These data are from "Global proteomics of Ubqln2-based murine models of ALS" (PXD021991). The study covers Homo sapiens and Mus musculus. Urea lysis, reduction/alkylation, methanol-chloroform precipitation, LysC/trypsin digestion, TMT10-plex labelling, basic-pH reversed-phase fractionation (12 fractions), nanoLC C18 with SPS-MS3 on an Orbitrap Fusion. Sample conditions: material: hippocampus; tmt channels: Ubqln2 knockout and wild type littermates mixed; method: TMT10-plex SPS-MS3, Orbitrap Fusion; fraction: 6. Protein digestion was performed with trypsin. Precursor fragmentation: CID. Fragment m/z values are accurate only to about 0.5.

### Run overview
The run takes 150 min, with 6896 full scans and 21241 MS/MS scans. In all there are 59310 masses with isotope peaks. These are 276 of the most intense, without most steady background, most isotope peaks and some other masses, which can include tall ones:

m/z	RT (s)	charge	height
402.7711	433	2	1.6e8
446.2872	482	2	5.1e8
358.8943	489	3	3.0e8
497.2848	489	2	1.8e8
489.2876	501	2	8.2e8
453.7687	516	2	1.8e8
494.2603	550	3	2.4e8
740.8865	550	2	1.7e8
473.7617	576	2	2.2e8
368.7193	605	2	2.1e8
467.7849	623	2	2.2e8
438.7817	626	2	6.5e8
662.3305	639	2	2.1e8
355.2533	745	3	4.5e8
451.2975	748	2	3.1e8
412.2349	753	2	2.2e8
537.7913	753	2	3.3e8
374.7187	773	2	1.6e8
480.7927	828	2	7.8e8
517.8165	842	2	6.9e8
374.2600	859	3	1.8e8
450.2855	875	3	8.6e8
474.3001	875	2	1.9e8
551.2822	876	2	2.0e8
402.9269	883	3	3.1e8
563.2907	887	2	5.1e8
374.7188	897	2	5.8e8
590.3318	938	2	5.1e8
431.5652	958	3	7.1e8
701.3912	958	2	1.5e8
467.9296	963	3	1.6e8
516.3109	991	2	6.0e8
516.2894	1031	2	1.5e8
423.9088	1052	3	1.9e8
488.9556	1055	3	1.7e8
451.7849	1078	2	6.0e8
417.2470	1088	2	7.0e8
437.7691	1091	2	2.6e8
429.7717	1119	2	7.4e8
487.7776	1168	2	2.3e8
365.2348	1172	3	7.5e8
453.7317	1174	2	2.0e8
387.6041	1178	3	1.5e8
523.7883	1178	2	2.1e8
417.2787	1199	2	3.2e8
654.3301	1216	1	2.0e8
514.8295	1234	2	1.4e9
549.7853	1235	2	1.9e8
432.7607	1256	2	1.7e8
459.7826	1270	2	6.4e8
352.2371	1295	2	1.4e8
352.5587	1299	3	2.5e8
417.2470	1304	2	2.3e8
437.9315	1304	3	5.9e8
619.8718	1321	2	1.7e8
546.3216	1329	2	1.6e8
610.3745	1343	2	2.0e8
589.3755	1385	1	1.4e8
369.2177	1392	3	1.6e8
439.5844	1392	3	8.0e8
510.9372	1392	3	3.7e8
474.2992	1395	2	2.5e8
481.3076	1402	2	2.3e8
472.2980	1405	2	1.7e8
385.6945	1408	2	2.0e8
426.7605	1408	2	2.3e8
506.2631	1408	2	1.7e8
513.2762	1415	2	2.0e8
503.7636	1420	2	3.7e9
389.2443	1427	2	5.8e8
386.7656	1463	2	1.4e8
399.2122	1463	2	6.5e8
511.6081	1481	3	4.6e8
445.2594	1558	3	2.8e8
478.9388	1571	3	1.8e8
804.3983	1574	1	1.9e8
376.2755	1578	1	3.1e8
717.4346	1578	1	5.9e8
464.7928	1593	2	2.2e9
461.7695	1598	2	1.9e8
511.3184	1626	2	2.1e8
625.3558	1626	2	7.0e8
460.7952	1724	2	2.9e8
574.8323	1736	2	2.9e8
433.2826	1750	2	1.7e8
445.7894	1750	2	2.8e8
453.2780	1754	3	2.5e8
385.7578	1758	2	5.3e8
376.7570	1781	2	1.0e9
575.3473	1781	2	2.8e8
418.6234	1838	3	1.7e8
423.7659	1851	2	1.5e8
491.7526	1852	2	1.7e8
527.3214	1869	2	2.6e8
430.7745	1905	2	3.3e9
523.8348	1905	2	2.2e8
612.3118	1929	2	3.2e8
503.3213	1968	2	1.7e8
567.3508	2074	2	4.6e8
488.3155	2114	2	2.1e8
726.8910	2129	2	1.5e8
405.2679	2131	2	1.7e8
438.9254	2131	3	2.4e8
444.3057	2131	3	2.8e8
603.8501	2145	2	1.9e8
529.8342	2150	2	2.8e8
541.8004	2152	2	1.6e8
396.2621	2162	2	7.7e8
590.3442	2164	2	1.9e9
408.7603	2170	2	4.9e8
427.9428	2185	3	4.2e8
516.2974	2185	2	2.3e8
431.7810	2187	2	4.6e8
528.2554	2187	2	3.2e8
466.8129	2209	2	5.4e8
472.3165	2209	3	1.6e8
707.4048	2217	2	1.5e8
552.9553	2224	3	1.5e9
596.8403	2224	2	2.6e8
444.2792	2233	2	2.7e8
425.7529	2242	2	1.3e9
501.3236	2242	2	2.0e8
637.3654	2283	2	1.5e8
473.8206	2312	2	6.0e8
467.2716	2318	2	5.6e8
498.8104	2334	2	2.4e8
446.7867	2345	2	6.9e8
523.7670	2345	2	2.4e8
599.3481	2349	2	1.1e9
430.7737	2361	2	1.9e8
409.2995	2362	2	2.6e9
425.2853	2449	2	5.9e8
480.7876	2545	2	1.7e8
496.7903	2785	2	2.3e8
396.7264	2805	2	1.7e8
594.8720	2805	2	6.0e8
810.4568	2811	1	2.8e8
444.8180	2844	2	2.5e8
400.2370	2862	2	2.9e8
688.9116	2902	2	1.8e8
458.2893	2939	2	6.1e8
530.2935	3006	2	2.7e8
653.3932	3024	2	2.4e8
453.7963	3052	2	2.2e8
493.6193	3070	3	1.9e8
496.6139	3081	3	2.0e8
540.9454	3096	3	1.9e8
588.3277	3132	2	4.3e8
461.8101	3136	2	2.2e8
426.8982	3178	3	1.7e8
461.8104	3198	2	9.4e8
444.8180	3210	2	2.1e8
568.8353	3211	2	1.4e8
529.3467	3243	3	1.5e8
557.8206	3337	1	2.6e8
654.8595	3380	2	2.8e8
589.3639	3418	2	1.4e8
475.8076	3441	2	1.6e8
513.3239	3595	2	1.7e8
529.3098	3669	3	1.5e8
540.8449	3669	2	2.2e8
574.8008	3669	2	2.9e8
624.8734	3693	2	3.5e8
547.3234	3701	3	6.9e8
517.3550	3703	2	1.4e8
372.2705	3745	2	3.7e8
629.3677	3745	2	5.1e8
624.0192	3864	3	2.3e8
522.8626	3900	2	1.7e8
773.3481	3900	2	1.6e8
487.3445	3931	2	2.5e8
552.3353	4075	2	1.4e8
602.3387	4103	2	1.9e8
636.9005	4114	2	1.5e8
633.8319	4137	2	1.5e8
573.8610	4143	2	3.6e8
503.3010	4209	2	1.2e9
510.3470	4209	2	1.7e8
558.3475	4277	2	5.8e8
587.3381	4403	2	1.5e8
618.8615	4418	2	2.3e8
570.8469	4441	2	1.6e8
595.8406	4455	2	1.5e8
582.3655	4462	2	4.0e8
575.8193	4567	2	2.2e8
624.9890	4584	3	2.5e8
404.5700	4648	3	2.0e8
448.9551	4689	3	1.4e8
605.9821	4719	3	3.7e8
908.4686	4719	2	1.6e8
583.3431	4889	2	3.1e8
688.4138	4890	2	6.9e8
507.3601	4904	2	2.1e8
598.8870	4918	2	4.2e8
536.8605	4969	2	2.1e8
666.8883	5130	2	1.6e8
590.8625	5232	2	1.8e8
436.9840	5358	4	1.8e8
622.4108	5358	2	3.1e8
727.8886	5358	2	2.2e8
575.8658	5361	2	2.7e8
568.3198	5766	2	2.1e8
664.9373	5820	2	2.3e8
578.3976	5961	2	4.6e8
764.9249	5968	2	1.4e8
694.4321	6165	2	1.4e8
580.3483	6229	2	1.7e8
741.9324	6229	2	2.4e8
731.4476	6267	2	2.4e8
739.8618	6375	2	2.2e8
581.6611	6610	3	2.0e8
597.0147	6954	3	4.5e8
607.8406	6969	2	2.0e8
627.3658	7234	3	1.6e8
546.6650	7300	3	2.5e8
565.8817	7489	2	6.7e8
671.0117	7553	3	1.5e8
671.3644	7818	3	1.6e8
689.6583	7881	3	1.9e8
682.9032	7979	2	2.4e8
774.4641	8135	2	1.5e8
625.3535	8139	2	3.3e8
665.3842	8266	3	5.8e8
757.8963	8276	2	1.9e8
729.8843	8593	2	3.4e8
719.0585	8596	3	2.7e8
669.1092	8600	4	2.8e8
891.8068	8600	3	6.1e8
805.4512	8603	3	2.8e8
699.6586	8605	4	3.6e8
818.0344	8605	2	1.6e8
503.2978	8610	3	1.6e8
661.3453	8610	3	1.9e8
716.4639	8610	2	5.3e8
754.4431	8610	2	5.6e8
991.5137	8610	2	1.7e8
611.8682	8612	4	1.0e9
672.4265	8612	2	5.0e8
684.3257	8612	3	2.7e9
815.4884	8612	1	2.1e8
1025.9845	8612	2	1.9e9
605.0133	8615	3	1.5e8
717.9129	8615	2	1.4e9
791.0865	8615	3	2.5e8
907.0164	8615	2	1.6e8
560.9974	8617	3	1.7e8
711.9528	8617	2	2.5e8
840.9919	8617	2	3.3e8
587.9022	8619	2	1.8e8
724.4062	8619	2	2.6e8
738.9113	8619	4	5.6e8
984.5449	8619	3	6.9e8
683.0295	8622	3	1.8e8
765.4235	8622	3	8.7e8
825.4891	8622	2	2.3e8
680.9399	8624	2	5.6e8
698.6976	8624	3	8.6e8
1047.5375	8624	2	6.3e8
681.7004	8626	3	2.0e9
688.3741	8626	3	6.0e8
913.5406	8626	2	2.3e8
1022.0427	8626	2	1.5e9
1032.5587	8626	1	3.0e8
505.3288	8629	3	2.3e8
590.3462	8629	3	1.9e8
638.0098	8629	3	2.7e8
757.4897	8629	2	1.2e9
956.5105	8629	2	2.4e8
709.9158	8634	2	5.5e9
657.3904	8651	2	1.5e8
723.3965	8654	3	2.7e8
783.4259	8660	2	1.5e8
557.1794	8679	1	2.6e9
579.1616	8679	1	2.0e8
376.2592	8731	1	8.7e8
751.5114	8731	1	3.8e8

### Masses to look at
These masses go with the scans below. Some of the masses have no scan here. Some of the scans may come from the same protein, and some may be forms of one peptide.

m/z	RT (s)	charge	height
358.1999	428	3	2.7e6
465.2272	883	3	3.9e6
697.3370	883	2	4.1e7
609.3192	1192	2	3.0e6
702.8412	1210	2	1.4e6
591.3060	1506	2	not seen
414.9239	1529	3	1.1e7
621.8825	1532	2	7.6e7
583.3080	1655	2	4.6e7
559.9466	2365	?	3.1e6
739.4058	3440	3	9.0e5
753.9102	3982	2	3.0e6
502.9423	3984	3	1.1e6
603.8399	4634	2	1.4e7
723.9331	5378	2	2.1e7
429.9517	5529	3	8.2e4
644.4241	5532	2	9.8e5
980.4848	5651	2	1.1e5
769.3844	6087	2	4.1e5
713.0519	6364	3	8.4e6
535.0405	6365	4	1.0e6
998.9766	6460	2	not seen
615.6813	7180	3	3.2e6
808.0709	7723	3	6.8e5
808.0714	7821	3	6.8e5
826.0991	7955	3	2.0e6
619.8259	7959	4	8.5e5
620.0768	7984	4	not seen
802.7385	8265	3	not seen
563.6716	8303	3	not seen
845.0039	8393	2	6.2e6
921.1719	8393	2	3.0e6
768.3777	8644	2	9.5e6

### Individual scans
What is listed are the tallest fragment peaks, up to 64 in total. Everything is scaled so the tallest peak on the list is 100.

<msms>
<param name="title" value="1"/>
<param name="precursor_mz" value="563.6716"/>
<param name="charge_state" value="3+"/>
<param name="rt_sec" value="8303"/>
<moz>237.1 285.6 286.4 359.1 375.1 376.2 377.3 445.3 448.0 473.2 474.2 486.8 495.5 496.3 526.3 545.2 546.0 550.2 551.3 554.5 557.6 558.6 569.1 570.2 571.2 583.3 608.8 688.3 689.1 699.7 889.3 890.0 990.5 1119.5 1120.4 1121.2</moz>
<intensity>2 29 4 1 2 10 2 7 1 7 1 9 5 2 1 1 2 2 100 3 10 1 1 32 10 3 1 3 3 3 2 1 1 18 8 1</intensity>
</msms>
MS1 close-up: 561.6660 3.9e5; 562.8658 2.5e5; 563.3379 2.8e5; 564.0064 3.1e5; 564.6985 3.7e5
Matched peaks: 376.2 is y1, 473.2 is y2, 570.2 is y3, 285.6 is y3^2+, 445.3 is b6^2+, 990.5 is b7, 495.5 is b7^2+, 1119.5 is b8, 486.8 is b7-H2O^2+, 551.3 is b8-H2O^2+, 557.6 is precursor-H2O^3+, 474.2 is y2 M+1, 571.2 is y3 M+1, 1120.4 is b8 M+1
Peptide: (+229.16)-FALSQLTEPPK(+229.16) (firm, 99%)
From: Glutamate receptor 1 (Gria1, P23818)

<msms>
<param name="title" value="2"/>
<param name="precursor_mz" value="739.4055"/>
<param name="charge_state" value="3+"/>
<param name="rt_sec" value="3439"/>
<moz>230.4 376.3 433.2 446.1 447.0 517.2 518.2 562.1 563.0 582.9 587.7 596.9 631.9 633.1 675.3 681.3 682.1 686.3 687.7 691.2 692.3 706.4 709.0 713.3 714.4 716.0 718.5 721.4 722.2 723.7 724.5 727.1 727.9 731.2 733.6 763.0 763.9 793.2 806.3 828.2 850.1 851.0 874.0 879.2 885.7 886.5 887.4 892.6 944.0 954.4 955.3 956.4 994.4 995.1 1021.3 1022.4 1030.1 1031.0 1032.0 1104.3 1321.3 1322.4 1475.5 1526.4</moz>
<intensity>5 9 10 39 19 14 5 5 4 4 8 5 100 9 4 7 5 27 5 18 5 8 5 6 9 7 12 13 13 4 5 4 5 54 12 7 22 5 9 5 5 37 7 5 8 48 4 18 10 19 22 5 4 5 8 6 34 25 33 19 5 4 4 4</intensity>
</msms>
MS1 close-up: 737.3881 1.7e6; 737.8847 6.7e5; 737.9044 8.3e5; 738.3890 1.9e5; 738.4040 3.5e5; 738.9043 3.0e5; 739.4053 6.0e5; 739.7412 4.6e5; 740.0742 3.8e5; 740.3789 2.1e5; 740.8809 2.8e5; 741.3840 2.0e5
Matched peaks: 376.3 is y1, 433.2 is y2, 691.2 is y4, 806.3 is y5, 631.9 is y7^2+, 886.5 is y12^2+, 446.1 is b2, 517.2 is b3, 954.4 is b7, 763.9 is b10^2+, 892.6 is b12^2+, 714.4 is a5, 733.6 is precursor-H2O^3+, 692.3 is y4 M+1
Peptide: (+229.16)-TDAPQPDVK(+229.16)DEEGK(+229.16) (firm, 99%)
From: Calnexin (Canx, P35564)

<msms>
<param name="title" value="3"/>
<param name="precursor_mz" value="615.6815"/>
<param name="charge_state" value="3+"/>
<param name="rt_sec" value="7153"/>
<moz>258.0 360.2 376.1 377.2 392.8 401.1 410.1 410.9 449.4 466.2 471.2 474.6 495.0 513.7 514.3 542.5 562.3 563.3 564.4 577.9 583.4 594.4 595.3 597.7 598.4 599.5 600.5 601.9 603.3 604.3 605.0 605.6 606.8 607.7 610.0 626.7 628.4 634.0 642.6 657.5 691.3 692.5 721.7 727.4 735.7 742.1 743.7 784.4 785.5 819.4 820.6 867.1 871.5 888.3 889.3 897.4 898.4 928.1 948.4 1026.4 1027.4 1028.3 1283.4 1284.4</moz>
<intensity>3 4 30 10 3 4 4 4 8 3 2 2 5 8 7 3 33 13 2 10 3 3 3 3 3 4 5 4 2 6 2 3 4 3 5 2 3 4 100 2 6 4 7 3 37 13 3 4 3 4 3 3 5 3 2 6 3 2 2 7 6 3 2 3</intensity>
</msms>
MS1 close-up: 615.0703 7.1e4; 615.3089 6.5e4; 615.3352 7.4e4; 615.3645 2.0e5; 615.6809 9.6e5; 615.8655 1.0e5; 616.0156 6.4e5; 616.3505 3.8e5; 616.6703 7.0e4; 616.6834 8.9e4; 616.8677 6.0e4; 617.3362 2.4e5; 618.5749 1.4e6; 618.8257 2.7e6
Matched peaks: 376.1 is y1, 562.3 is y2, 691.3 is y3, 819.4 is y4, 948.4 is y5, 474.6 is y5^2+, 595.3 is y7^2+, 471.2 is b2, 784.4 is b5, 392.8 is b5^2+, 897.4 is b6, 449.4 is b6^2+, 513.7 is b7^2+, 577.9 is b8^2+, 642.6 is b9^2+, 735.7 is b10^2+, 514.3 is a3, 628.4 is a4, 377.2 is y1 M+1, 563.3 is y2 M+1, 898.4 is b6 M+1
Peptide: (+229.16)-QIANQLEQEWK(+229.16) (firm, 99%)
From: Triple functional domain protein (Trio, Q0KL02)

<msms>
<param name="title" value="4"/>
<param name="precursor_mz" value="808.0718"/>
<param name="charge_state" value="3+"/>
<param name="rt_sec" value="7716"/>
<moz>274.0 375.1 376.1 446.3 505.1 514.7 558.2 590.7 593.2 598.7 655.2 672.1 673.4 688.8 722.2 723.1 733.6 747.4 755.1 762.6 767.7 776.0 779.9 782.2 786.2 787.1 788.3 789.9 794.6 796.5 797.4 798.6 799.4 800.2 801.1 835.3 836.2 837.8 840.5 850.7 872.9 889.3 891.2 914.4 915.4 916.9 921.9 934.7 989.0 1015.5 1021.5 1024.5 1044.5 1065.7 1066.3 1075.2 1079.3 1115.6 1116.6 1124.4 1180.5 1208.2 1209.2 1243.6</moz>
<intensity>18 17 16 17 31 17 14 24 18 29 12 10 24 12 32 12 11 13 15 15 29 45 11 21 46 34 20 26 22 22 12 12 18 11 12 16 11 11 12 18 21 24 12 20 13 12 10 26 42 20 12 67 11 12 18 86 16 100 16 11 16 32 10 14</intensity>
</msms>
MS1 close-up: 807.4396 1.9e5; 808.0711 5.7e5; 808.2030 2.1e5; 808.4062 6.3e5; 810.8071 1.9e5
Matched peaks: 274.0 is y2, 375.1 is y3, 446.3 is y4, 593.2 is y5, 722.2 is y6, 835.3 is y7, 1079.3 is y9, 1208.2 is y10, 755.1 is y13^2+, 505.1 is b3, 673.4 is b5, 786.2 is b6, 914.4 is b7, 1115.6 is b9, 794.6 is b13^2+, 850.7 is b14^2+, 989.0 is b16^2+, 1024.5 is b17^2+, 1075.2 is b18^2+, 1124.4 is b19^2+, 655.2 is b5-H2O, 1015.5 is b17-H2O^2+, 723.1 is y6 M+1, 836.2 is y7 M+1, 1116.6 is b9 M+1, 1209.2 is y10 M+1
Peptide: (+229.16)-TSSPAIQNSVEDELEM(+15.99)ATVR (firm, 99%)
From: Kv channel-interacting protein 4 (Kcnip4, Q6PHZ8)

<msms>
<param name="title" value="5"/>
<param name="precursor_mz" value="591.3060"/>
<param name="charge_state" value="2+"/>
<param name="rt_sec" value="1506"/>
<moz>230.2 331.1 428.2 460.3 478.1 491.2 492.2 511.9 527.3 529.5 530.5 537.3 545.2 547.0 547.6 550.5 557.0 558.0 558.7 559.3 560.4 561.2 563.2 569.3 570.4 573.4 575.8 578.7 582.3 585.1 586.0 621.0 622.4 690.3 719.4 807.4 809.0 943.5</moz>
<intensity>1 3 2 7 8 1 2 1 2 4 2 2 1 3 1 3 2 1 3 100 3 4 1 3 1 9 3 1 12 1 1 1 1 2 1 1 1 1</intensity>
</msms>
Matched peaks: 492.2 is y4, 331.1 is b1, 561.2 is b3, 690.3 is b4, 582.3 is precursor-H2O^2+
Peptide: (+229.16)-TTEEGM(+15.99)IR (good, 90%)
From: Glutamate receptor 1 (Gria1, P23818)

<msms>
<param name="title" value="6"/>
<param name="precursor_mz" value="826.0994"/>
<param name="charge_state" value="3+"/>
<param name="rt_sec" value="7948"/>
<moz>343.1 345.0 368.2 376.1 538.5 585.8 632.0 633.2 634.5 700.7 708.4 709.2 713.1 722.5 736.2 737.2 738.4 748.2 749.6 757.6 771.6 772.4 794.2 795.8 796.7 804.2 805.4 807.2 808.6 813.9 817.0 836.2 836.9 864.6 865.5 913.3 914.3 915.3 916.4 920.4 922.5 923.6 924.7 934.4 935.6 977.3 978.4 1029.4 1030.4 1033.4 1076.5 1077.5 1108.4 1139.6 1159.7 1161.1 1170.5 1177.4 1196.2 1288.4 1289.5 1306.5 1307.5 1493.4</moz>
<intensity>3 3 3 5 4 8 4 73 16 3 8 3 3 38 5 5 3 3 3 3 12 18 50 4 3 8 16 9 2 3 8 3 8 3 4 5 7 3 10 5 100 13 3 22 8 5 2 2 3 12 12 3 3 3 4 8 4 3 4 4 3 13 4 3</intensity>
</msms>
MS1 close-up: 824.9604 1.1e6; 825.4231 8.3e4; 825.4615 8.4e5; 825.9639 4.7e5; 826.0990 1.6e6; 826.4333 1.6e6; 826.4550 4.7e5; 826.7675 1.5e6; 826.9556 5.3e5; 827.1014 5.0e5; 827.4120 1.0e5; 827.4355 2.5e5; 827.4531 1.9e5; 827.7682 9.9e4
Matched peaks: 376.1 is y1, 633.2 is y3, 748.2 is y4, 805.4 is y5, 934.4 is y6, 1033.4 is y7, 1170.5 is y8, 585.8 is y8^2+, 700.7 is y10^2+, 343.1 is b1, 807.2 is b5, 920.4 is b6, 977.3 is b7, 1076.5 is b8, 1177.4 is b9, 1306.5 is b10, 722.5 is b11^2+, 772.4 is b12^2+, 836.9 is b13^2+, 922.5 is b15^2+, 916.4 is y6-H2O, 935.6 is y6 M+1, 978.4 is b7 M+1, 1077.5 is b8 M+1, 1307.5 is b10 M+1
Peptide: (+229.16)-LFTSELGVTEHVEGDPC(+57.02)K(+229.16) (firm, 99%)
From: Triple functional domain protein (Trio, Q0KL02)

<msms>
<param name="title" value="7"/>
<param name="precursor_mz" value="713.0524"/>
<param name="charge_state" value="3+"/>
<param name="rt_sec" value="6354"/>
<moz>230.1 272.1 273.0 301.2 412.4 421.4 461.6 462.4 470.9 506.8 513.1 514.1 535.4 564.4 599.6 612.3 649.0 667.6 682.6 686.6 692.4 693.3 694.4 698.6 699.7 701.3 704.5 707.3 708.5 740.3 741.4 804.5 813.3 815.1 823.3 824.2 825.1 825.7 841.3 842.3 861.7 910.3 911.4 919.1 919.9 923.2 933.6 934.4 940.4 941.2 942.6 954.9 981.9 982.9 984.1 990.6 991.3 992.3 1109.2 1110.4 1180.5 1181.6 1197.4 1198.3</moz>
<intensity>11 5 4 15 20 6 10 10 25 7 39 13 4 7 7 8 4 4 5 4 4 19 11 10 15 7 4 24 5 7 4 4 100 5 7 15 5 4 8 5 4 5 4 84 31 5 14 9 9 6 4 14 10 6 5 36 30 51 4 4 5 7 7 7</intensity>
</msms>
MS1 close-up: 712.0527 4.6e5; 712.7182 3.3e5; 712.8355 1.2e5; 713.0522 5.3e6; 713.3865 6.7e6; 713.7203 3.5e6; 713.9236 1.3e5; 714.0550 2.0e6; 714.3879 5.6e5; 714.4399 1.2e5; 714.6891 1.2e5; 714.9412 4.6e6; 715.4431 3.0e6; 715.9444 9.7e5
Matched peaks: 272.1 is y2, 699.7 is y13^2+, 813.3 is y15^2+, 919.1 is y17^2+, 301.2 is b1, 513.1 is b3, 612.3 is b4, 740.3 is b5, 933.6 is b16^2+, 981.9 is b17^2+, 693.3 is y6-NH3, 470.9 is y8^2+ or b7^2+, 824.2 is b6-NH3 or y7-NH3, 841.3 is y7 or b6, 940.4 is y8 or b7, 707.3 is precursor-H2O^3+, 514.1 is b3 M+1, 694.4 is y6-NH3 M+1, 741.4 is b5 M+1
Peptide: (+229.16)-APDVQTVAGEVMGPQRPR (firm, 99%)
From: WD repeat-containing protein 44 (Wdr44, Q6NVE8)

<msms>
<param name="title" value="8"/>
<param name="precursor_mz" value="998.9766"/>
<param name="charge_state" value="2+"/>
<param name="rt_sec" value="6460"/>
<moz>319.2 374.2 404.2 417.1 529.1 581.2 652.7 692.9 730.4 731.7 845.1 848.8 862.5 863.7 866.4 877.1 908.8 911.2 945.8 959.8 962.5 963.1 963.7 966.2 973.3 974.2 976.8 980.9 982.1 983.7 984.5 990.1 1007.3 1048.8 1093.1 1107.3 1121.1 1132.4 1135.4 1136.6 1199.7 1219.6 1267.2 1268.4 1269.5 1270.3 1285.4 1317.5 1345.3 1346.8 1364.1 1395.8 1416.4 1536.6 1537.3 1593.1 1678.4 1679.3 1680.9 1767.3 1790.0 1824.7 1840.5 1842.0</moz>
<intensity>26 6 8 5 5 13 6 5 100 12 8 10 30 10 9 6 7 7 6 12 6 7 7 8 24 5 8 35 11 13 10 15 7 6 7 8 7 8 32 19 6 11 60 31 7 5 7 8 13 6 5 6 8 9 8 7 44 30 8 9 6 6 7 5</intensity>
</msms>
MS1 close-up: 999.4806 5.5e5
Matched peaks: 319.2 is y3, 581.2 is y5, 862.5 is y8, 1267.2 is y11, 1536.6 is y14, 404.2 is b2, 730.4 is b6, 877.1 is b7, 1135.4 is b9, 1345.3 is b11, 1416.4 is b12, 1678.4 is b14, 417.1 is y4-NH3, 973.3 is y9-H2O, 1317.5 is a11, 990.1 is precursor-H2O^2+, 974.2 is y9-H2O M+1, 1268.4 is y11 M+1, 1679.3 is b14 M+1
Peptide: (+229.16)-SSGPGDFEEPIAFDGSR (firm, 99%)
From: Interleukin-1 receptor accessory protein-like 1 (Il1rapl1, P59823)

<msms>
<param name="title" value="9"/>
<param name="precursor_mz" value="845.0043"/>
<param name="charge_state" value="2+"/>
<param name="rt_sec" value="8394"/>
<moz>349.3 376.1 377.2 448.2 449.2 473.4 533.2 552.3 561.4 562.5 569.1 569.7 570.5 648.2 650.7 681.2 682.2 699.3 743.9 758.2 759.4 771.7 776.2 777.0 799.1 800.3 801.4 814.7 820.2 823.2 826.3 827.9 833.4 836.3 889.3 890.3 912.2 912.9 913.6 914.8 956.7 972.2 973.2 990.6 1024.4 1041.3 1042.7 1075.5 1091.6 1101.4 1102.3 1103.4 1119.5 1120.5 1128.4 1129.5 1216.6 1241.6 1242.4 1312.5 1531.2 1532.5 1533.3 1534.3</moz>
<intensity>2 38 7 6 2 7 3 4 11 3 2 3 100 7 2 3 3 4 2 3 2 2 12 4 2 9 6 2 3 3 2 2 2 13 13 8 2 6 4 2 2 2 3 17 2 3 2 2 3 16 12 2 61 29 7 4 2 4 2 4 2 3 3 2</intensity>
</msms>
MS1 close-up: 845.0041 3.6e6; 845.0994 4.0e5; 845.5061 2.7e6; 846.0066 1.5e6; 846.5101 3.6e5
Same neutral mass as scan 1, in a different charge state, but 2 min later. The peaks in common include that scan's b7, b8, y1, y2 and y3.
Matched peaks: 376.1 is y1, 473.4 is y2, 570.5 is y3, 699.3 is y4, 800.3 is y5, 913.6 is y6, 1128.4 is y8, 1241.6 is y9, 448.2 is b2, 561.4 is b3, 648.2 is b4, 776.2 is b5, 889.3 is b6, 990.6 is b7, 1119.5 is b8, 1216.6 is b9, 552.3 is y3-H2O, 681.2 is y4-H2O, 1024.4 is y7-NH3, 758.2 is b5-H2O, 1101.4 is b8-H2O, 533.2 is a3, 1091.6 is a8, 449.2 is b2 M+1, 562.5 is b3 M+1, 801.4 is y5 M+1, 890.3 is b6 M+1, 1102.3 is b8-H2O M+1, 1120.5 is b8 M+1, 1129.5 is y8 M+1, 1242.4 is y9 M+1
Peptide: (+229.16)-FALSQLTEPPK(+229.16) (firm, 99%)
From: Glutamate receptor 1 (Gria1, P23818)

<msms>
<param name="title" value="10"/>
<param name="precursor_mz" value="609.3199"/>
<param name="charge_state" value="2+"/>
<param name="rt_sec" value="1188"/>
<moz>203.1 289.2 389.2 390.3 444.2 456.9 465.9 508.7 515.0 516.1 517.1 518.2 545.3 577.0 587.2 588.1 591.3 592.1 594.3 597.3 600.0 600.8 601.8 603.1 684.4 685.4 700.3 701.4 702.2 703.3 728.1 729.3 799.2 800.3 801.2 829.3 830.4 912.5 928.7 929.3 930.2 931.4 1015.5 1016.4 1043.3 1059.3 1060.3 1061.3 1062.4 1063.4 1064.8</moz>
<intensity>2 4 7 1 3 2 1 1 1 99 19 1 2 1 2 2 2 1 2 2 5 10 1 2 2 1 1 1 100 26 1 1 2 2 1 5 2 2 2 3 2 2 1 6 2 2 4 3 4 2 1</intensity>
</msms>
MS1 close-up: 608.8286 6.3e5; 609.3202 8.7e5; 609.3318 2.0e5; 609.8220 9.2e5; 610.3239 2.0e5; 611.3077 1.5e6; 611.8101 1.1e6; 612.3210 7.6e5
Matched peaks: 389.2 is y3, 702.2 is y6, 516.1 is b4, 829.3 is b7, 1043.3 is b9, 684.4 is y6-H2O, 390.3 is y3 M+1, 517.1 is b4 M+1, 685.4 is y6-H2O M+1, 703.3 is y6 M+1, 830.4 is b7 M+1
Peptide: (+229.16)-GGGDPSETLR (firm, 99%)
From: Rho guanine nucleotide exchange factor 18 (Arhgef18, Q6P9R4)

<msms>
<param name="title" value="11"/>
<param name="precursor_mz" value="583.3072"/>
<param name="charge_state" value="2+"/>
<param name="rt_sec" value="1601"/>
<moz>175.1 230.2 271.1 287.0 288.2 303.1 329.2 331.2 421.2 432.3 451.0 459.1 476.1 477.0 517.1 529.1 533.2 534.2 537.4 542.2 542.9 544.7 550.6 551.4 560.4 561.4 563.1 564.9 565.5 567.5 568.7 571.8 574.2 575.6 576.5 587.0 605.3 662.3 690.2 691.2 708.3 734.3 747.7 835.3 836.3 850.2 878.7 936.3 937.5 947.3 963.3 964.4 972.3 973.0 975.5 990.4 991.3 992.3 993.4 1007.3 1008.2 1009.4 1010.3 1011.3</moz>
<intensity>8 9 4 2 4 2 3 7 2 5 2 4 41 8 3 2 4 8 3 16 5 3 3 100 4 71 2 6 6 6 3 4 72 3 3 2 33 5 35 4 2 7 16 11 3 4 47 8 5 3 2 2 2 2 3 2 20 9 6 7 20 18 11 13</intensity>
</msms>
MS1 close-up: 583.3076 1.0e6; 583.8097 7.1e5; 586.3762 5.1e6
Against scan 5, this peptide measures about 16.00 Da lighter. The peaks in common include that scan's b1, b3 and b4. Shifted by that mass: that scan's y4 to 476.1.
Matched peaks: 175.1 is y1, 288.2 is y2, 476.1 is y4, 605.3 is y5, 734.3 is y6, 835.3 is y7, 331.2 is b1, 432.3 is b2, 561.4 is b3, 690.2 is b4, 878.7 is b6, 991.3 is b7, 271.1 is y2-NH3, 533.2 is a3, 574.2 is precursor-H2O^2+, 477.0 is y4 M+1, 691.2 is b4 M+1, 836.3 is y7 M+1, 992.3 is b7 M+1
Peptide: (+229.16)-TTEEGMIR (firm, 99%)
From: Glutamate receptor 1 (Gria1, P23818)

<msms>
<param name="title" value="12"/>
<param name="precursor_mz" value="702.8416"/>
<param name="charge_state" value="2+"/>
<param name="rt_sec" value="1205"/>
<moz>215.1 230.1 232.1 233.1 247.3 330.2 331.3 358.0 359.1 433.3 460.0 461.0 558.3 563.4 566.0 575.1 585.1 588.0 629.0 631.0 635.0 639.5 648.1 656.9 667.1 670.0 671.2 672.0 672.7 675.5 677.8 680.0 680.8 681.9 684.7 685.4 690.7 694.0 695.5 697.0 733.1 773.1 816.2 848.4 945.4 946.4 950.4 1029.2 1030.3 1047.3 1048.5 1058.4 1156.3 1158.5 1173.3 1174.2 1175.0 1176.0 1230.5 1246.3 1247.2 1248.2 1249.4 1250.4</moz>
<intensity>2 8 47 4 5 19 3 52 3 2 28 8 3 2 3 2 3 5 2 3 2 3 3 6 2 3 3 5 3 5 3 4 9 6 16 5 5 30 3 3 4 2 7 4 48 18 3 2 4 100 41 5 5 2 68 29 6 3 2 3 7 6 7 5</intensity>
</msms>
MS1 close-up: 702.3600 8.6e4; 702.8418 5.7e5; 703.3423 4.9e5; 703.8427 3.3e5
Matched peaks: 232.1 is y2, 460.0 is y4, 575.1 is y5, 733.1 is y7, 1047.3 is y10, 358.0 is b1, 672.0 is b4, 773.1 is b5, 945.4 is b7, 1058.4 is b8, 1173.3 is b9, 1230.5 is b10, 1029.2 is y10-H2O, 1156.3 is b9-NH3, 330.2 is a1, 359.1 is b1 M+1, 461.0 is y4 M+1, 946.4 is b7 M+1, 1174.2 is b9 M+1
Peptide: (+229.16)-QPGC(+57.02)TGDLDGR (firm, 99%)
From: DDB1- and CUL4-associated factor 5 (Dcaf5, Q80T85)

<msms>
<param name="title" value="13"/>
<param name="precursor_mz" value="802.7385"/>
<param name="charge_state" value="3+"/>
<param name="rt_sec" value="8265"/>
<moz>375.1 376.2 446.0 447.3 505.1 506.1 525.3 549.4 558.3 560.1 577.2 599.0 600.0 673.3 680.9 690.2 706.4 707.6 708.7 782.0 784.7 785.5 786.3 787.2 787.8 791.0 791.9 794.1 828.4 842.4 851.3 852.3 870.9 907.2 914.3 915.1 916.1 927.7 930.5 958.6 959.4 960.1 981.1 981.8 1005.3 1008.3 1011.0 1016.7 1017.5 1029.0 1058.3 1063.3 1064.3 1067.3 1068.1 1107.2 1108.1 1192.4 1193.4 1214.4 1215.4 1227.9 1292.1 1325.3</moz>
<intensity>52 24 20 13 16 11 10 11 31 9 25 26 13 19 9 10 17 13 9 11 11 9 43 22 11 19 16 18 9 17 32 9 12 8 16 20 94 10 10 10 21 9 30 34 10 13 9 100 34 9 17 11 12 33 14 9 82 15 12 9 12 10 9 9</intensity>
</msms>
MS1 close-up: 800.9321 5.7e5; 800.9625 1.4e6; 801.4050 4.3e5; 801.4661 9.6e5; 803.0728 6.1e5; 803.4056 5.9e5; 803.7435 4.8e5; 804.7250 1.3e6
Relative to scan 4, this peptide measures about 16.00 Da lighter. Recurring here: scan 4's b3, b5, b6, b7, y3 and y4. Moved by the same mass, divided by the ion's charge: scan 4's b16^2+ to 981.1, b17^2+ to 1016.7, b18^2+ to 1067.3, y5 to 577.2, y6 to 706.4.
Matched peaks: 375.1 is y3, 446.0 is y4, 577.2 is y5, 706.4 is y6, 1063.3 is y9, 1192.4 is y10, 690.2 is y12^2+, 505.1 is b3, 673.3 is b5, 786.3 is b6, 914.3 is b7, 558.3 is b9^2+, 1214.4 is b10, 851.3 is b14^2+, 981.1 is b16^2+, 1016.7 is b17^2+, 1067.3 is b18^2+, 560.1 is y5-NH3, 787.2 is b6 M+1, 1193.4 is y10 M+1
Peptide: (+229.16)-TSSPAIQNSVEDELEMATVR (firm, 99%)
From: Kv channel-interacting protein 4 (Kcnip4, Q6PHZ8)

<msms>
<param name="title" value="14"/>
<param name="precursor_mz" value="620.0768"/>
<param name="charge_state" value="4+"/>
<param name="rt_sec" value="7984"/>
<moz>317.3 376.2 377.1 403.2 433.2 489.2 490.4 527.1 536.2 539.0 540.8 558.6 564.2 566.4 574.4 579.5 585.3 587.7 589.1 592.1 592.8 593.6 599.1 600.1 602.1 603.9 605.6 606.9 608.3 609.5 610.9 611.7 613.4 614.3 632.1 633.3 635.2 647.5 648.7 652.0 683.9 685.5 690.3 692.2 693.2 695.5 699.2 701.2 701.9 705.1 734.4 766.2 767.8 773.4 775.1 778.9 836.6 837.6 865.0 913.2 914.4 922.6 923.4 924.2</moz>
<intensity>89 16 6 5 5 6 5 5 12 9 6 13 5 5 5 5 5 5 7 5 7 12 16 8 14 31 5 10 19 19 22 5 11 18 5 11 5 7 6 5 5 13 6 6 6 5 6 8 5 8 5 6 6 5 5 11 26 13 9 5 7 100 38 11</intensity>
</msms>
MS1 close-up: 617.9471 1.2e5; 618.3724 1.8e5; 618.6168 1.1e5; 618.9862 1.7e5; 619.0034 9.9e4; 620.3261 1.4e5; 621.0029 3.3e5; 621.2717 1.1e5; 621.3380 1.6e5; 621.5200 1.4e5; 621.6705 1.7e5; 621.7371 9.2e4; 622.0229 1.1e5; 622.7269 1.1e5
Matched peaks: 376.2 is y1, 536.2 is y2, 633.3 is y3, 317.3 is y3^2+, 701.2 is y10^2+, 778.9 is y12^2+, 836.6 is b13^2+, 865.0 is b14^2+, 922.6 is b15^2+, 377.1 is y1 M+1
Peptide: (+229.16)-LFTSELGVTEHVEGDPC(+57.02)K(+229.16) at M+1 (firm, 99%)
From: Triple functional domain protein (Trio, Q0KL02)

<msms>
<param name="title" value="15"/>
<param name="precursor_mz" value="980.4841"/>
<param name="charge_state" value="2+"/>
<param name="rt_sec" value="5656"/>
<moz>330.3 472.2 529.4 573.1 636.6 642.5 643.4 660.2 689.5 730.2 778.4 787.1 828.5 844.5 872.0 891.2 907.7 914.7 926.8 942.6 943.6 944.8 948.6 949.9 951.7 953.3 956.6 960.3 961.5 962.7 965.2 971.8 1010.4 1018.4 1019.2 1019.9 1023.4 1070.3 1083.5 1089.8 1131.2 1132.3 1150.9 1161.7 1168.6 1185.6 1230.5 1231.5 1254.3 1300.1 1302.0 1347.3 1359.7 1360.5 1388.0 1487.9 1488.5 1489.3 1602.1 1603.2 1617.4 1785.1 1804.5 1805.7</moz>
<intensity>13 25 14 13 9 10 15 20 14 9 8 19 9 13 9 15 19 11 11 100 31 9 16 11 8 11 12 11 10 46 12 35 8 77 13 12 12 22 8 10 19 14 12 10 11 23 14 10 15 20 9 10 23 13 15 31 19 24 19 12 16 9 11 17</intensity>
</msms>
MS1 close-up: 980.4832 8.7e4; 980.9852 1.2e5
Matched peaks: 730.2 is y6, 942.6 is y8, 529.4 is y9^2+, 573.1 is b3, 660.2 is b4, 1018.4 is b7, 1230.5 is b9, 1359.7 is b10, 643.4 is b4-NH3, 828.5 is b5-H2O, 330.3 is a1, 472.2 is y4 or b2, 1488.5 is y13 or b11, 971.8 is precursor-H2O^2+, 943.6 is y8 M+1, 1231.5 is b9 M+1
Peptide: (+229.16)-QNTSWGDIVEEEPAR (firm, 99%)
From: S phase cyclin A-associated protein in the endoplasmic reticulum (SCAPER, Q9BY12, Homo sapiens)

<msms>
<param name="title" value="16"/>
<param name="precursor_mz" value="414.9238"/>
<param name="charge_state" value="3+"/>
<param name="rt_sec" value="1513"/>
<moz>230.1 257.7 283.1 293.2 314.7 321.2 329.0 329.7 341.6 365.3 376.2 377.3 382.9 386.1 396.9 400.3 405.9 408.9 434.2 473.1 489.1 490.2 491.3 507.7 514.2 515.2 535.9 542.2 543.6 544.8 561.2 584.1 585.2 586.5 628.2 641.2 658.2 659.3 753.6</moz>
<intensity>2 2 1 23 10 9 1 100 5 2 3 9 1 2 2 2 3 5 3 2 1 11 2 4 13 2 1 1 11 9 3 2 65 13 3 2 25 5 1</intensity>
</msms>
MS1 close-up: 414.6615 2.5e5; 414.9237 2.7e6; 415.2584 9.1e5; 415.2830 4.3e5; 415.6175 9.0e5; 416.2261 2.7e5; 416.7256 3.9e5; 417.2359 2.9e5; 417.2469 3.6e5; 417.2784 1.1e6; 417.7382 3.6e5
Matched peaks: 376.2 is y1, 490.2 is y2, 561.2 is y3, 658.2 is y4, 329.7 is y4^2+, 365.3 is y5^2+, 514.2 is b3, 585.2 is b4, 293.2 is b4^2+, 341.6 is b5^2+, 377.3 is b6^2+, 434.2 is b7^2+, 408.9 is precursor-H2O^3+, 491.3 is y2 M+1, 515.2 is b3 M+1, 659.3 is y4 M+1
Peptide: (+229.16)-GQVAPANK(+229.16) (firm, 99%)
From: Synaptopodin (Synpo, Q8CC35)

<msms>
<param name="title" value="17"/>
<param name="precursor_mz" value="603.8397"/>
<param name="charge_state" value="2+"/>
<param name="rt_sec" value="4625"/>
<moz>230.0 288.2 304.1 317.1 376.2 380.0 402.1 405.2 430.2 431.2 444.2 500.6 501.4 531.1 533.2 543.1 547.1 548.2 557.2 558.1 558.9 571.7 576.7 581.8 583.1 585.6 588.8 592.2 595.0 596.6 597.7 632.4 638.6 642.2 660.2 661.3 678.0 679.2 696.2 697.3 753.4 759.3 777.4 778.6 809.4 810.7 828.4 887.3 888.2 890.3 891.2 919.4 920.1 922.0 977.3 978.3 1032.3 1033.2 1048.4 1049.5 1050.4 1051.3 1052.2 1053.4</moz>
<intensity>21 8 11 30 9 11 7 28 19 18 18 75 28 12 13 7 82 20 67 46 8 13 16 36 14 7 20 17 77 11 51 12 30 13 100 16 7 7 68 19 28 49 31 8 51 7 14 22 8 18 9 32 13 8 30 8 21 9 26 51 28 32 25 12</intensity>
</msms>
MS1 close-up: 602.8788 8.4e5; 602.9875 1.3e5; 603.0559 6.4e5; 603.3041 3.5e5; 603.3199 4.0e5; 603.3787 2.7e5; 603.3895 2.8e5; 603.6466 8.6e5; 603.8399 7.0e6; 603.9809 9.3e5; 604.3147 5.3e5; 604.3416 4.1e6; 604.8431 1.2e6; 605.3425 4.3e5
Matched peaks: 288.2 is y2, 547.1 is y4, 777.4 is y6, 890.3 is y7, 317.1 is b1, 430.2 is b2, 531.1 is b3, 660.2 is b4, 759.3 is b5, 919.4 is b6, 1032.3 is b7, 642.2 is b4-H2O, 402.1 is a2, 595.0 is precursor-H2O^2+, 548.2 is y4 M+1, 661.3 is b4 M+1, 891.2 is y7 M+1, 1033.2 is b7 M+1
Peptide: (+229.16)-SLTEVC(+57.02)LR (firm, 99%)
From: Proline-rich transmembrane protein 3 (Prrt3, Q6PE13)

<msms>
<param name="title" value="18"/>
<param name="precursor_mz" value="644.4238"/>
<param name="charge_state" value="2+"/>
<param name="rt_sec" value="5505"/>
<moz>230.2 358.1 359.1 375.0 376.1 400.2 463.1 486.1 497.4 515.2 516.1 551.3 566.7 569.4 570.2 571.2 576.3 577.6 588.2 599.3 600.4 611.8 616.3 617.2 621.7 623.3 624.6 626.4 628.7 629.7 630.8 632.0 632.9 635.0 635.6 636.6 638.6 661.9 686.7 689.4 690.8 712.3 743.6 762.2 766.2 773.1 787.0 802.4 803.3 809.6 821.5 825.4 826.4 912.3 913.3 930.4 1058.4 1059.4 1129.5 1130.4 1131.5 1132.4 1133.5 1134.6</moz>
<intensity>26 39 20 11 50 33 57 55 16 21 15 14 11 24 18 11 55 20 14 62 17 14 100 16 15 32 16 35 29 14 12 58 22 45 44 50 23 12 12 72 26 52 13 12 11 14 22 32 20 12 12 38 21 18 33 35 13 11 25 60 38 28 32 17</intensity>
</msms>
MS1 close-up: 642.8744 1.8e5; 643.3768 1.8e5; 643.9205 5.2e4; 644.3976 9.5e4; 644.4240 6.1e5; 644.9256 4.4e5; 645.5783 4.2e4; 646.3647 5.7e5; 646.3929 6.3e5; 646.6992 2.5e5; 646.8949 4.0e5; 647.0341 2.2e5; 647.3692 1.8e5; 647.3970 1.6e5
Matched peaks: 376.1 is y1, 463.1 is y2, 576.3 is y3, 689.4 is y4, 802.4 is y5, 930.4 is y6, 358.1 is b1, 486.1 is b2, 599.3 is b3, 712.3 is b4, 825.4 is b5, 635.0 is precursor-H2O^2+, 600.4 is b3 M+1, 803.3 is y5 M+1, 826.4 is b5 M+1
Peptide: (+229.16)-QQLLLSK(+229.16) (firm, 99%)
From: Rho guanine nucleotide exchange factor 18 (Arhgef18, Q6P9R4) (or a close relative)

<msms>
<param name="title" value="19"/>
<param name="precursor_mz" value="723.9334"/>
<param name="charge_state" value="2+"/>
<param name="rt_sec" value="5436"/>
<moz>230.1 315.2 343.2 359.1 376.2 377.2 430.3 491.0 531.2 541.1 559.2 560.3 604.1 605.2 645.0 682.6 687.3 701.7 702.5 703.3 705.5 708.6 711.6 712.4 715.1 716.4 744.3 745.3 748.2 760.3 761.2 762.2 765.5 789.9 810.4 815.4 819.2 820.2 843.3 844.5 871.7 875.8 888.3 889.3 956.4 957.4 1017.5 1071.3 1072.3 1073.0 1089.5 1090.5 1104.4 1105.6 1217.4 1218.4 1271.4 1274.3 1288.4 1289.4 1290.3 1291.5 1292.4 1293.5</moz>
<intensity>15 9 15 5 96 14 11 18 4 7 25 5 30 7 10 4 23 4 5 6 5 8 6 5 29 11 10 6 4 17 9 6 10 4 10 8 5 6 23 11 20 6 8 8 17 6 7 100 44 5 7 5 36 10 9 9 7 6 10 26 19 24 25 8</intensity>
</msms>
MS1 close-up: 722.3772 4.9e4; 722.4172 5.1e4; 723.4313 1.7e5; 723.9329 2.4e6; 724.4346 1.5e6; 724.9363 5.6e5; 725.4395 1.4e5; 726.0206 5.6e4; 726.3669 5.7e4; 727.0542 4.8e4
Matched peaks: 376.2 is y1, 491.0 is y2, 604.1 is y3, 703.3 is y4, 760.3 is y5, 888.3 is y6, 1017.5 is y7, 1104.4 is y8, 343.2 is b1, 430.3 is b2, 559.2 is b3, 687.3 is b4, 744.3 is b5, 843.3 is b6, 956.4 is b7, 1071.3 is b8, 359.1 is y1-NH3, 541.1 is b3-H2O, 315.2 is a1, 531.2 is a3, 815.4 is a6, 715.1 is precursor-H2O^2+, 377.2 is y1 M+1, 560.3 is b3 M+1, 605.2 is y3 M+1, 745.3 is b5 M+1, 761.2 is y5 M+1, 957.4 is b7 M+1, 1072.3 is b8 M+1
Peptide: (+229.16)-LSEQGVLDK(+229.16) (firm, 99%)
From: Glutamate receptor 1 (Gria1, P23818) (or a close relative)

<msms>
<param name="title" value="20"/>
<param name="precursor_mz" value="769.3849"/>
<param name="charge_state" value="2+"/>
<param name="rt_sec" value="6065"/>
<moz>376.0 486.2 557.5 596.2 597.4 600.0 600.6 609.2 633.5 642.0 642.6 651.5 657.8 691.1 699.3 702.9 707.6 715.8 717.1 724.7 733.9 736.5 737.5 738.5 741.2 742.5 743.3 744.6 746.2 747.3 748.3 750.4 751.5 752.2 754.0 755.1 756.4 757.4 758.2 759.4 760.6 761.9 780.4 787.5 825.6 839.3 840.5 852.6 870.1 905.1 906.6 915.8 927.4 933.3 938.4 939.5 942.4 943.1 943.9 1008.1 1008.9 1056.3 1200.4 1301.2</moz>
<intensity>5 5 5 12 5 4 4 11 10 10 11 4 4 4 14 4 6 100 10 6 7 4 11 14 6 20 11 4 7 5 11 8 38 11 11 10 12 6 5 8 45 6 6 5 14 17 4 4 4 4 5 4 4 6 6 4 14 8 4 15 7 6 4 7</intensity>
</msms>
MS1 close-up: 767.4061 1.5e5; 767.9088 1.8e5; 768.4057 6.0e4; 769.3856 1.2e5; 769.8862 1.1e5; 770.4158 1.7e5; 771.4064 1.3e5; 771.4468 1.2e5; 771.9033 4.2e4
Matched peaks: 596.2 is y6, 839.3 is y8, 938.4 is y9, 486.2 is b3, 699.3 is b5, 756.4 is b6, 942.4 is b7, 1056.3 is b8, 1200.4 is b10, 760.6 is precursor-H2O^2+, 757.4 is b6 M+1, 840.5 is y8 M+1, 939.5 is y9 M+1
Peptide: (+229.16)-NAANVGWNGSTFA (firm, 99%)
From: Macrophage migration inhibitory factor (Mif, P34884)

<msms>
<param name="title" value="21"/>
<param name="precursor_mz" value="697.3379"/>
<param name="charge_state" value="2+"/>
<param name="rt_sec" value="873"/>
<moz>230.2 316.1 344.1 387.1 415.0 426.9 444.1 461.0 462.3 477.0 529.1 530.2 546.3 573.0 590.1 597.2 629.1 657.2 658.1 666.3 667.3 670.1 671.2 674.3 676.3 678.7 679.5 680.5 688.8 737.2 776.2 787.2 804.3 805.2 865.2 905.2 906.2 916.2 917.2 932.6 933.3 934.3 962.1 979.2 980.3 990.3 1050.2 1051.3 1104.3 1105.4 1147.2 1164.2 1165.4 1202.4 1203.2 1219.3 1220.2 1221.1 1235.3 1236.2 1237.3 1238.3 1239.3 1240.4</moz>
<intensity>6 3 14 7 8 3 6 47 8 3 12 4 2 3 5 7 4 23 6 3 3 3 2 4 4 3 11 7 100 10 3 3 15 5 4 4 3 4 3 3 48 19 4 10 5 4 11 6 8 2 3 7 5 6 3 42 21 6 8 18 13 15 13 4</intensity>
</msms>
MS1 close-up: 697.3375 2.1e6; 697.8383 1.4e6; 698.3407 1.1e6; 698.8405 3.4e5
Matched peaks: 461.0 is y4, 590.1 is y5, 737.2 is y6, 865.2 is y7, 979.2 is y8, 1050.2 is y9, 344.1 is b1, 415.0 is b2, 529.1 is b3, 657.2 is b4, 804.3 is b5, 933.3 is b6, 990.3 is b7, 1104.3 is b8, 1219.3 is b9, 444.1 is y4-NH3, 573.0 is y5-NH3, 787.2 is b5-NH3, 916.2 is b6-NH3, 1202.4 is b9-NH3, 316.1 is a1, 629.1 is a4, 530.2 is b3 M+1, 658.1 is b4 M+1, 805.2 is b5 M+1, 917.2 is b6-NH3 M+1, 934.3 is b6 M+1, 980.3 is y8 M+1, 1051.3 is y9 M+1, 1105.4 is b8 M+1, 1203.2 is b9-NH3 M+1, 1220.2 is b9 M+1
Peptide: (+229.16)-NANQFEGNDR (firm, 99%)
From: Glutamate receptor 1 (Gria1, P23818)

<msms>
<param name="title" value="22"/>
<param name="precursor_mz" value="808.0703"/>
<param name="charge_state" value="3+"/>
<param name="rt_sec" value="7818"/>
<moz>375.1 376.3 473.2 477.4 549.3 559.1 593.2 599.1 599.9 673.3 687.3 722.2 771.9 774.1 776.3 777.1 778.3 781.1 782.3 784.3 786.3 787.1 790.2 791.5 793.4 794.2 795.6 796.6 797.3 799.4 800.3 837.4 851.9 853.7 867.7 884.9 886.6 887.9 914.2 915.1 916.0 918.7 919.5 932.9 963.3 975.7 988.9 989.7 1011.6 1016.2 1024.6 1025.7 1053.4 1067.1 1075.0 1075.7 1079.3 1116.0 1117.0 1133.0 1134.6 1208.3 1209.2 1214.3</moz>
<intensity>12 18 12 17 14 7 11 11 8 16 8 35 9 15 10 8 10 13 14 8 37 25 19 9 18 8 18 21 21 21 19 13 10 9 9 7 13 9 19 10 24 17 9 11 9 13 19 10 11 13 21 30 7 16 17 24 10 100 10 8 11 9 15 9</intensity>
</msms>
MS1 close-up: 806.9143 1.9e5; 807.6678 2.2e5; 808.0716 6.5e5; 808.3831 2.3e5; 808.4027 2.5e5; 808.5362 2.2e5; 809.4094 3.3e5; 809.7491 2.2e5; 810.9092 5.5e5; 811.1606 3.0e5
Same precursor as scan 4, but 2 min later. Shared peaks include scan 4's b16^2+, b17^2+, b18^2+, y3, y5, y6, y9 and y10.
Matched peaks: 375.1 is y3, 593.2 is y5, 722.2 is y6, 1079.3 is y9, 1208.3 is y10, 673.3 is b5, 786.3 is b6, 914.2 is b7, 988.9 is b16^2+, 1024.6 is b17^2+, 1075.0 is b18^2+, 1116.0 is b19-H2O^2+ or b19-NH3^2+, 915.1 is b7 M+1
Peptide: (+229.16)-TSSPAIQNSVEDELEM(+15.99)ATVR (good, 90%)
From: Kv channel-interacting protein 4 (Kcnip4, Q6PHZ8)

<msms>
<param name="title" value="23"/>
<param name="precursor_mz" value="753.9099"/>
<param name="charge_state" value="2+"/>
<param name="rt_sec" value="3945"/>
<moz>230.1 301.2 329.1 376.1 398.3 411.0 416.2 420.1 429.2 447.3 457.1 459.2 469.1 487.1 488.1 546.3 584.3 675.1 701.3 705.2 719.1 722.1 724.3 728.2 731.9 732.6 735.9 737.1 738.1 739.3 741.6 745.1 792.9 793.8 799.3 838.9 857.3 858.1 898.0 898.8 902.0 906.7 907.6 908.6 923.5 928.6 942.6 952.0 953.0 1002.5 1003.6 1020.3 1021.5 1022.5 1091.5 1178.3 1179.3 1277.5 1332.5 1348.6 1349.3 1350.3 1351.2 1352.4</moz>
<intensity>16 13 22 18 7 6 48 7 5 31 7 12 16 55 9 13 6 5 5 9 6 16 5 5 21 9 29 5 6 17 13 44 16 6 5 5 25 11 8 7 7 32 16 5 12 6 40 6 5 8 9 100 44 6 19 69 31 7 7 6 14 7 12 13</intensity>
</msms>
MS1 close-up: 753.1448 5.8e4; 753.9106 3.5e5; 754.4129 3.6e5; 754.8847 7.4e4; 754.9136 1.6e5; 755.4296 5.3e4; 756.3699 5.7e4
Matched peaks: 739.3 is y7, 923.5 is y9, 1020.3 is y10, 1091.5 is y11, 546.3 is y11^2+, 1178.3 is y12, 329.1 is b1, 416.2 is b2, 487.1 is b3, 584.3 is b4, 1332.5 is b12, 1002.5 is y10-H2O, 398.3 is b2-H2O, 469.1 is b3-H2O, 301.2 is a1, 459.2 is a3, 745.1 is precursor-H2O^2+, 488.1 is b3 M+1, 1021.5 is y10 M+1, 1179.3 is y12 M+1
Peptide: (+229.16)-VSAPPSAASTFSR (firm, 99%)
From: Synaptopodin (Synpo, Q8CC35)

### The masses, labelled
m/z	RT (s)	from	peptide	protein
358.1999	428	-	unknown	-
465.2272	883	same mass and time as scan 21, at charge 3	(+229.16)-NANQFEGNDR	Gria1
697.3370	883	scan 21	(+229.16)-NANQFEGNDR	Gria1
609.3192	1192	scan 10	(+229.16)-GGGDPSETLR	Arhgef18
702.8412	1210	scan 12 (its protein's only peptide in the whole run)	(+229.16)-QPGC(+57.02)TGDLDGR	Dcaf5 (rests on one peptide)
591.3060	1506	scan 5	(+229.16)-TTEEGM(+15.99)IR	Gria1
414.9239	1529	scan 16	(+229.16)-GQVAPANK(+229.16)	Synpo
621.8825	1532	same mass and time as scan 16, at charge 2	(+229.16)-GQVAPANK(+229.16)	Synpo
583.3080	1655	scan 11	(+229.16)-TTEEGMIR	Gria1
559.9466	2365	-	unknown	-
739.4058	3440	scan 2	(+229.16)-TDAPQPDVK(+229.16)DEEGK(+229.16)	Canx
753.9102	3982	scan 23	(+229.16)-VSAPPSAASTFSR	Synpo
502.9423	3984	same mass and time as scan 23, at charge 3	(+229.16)-VSAPPSAASTFSR	Synpo
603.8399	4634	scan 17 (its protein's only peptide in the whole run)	(+229.16)-SLTEVC(+57.02)LR	Prrt3 (rests on one peptide)
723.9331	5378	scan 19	(+229.16)-LSEQGVLDK(+229.16)	Gria1 (or a close relative)
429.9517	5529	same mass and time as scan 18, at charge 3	(+229.16)-QQLLLSK(+229.16)	Arhgef18 (or a close relative)
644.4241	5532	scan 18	(+229.16)-QQLLLSK(+229.16)	Arhgef18 (or a close relative)
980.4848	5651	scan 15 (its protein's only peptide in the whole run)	(+229.16)-QNTSWGDIVEEEPAR	SCAPER (rests on one peptide)
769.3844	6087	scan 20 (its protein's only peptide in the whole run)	(+229.16)-NAANVGWNGSTFA	Mif (rests on one peptide)
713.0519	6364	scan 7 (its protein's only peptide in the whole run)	(+229.16)-APDVQTVAGEVMGPQRPR	Wdr44 (rests on one peptide)
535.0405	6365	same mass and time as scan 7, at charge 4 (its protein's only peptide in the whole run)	(+229.16)-APDVQTVAGEVMGPQRPR	Wdr44 (rests on one peptide)
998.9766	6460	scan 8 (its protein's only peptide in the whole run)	(+229.16)-SSGPGDFEEPIAFDGSR	Il1rapl1 (rests on one peptide)
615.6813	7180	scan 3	(+229.16)-QIANQLEQEWK(+229.16)	Trio
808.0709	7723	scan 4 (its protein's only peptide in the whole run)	(+229.16)-TSSPAIQNSVEDELEM(+15.99)ATVR	Kcnip4 (rests on one peptide)
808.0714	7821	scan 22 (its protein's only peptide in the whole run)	(+229.16)-TSSPAIQNSVEDELEM(+15.99)ATVR	Kcnip4 (rests on one peptide)
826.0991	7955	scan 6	(+229.16)-LFTSELGVTEHVEGDPC(+57.02)K(+229.16)	Trio
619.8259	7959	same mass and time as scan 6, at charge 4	(+229.16)-LFTSELGVTEHVEGDPC(+57.02)K(+229.16)	Trio
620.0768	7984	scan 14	(+229.16)-LFTSELGVTEHVEGDPC(+57.02)K(+229.16) at M+1	Trio
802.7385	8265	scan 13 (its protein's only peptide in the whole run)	(+229.16)-TSSPAIQNSVEDELEMATVR	Kcnip4 (rests on one peptide)
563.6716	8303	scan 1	(+229.16)-FALSQLTEPPK(+229.16)	Gria1
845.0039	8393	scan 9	(+229.16)-FALSQLTEPPK(+229.16)	Gria1
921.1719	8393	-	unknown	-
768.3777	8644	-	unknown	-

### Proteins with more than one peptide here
- Scans 1, 5, 9, 11, 19 and 21: 4 peptides of Glutamate receptor 1 (Gria1, P23818). These scans cover residues 44-54, 425-434, 699-706 and 767-775 of its 907 residues. 1 of the peptides could also come from a close relative.
- Scans 3, 6 and 14: 2 peptides of Triple functional domain protein (Trio, Q0KL02). These scans cover residues 421-431 and 1537-1554 of its 3102 residues.
- Scans 10 and 18: 2 peptides of Rho guanine nucleotide exchange factor 18 (Arhgef18, Q6P9R4). These scans cover residues 897-906 and 1316-1322 of its 1405 residues. 1 of the peptides could also come from a close relative.
- Scans 16 and 23: 2 peptides of Synaptopodin (Synpo, Q8CC35). These scans cover residues 392-404 and 587-594 of its 929 residues.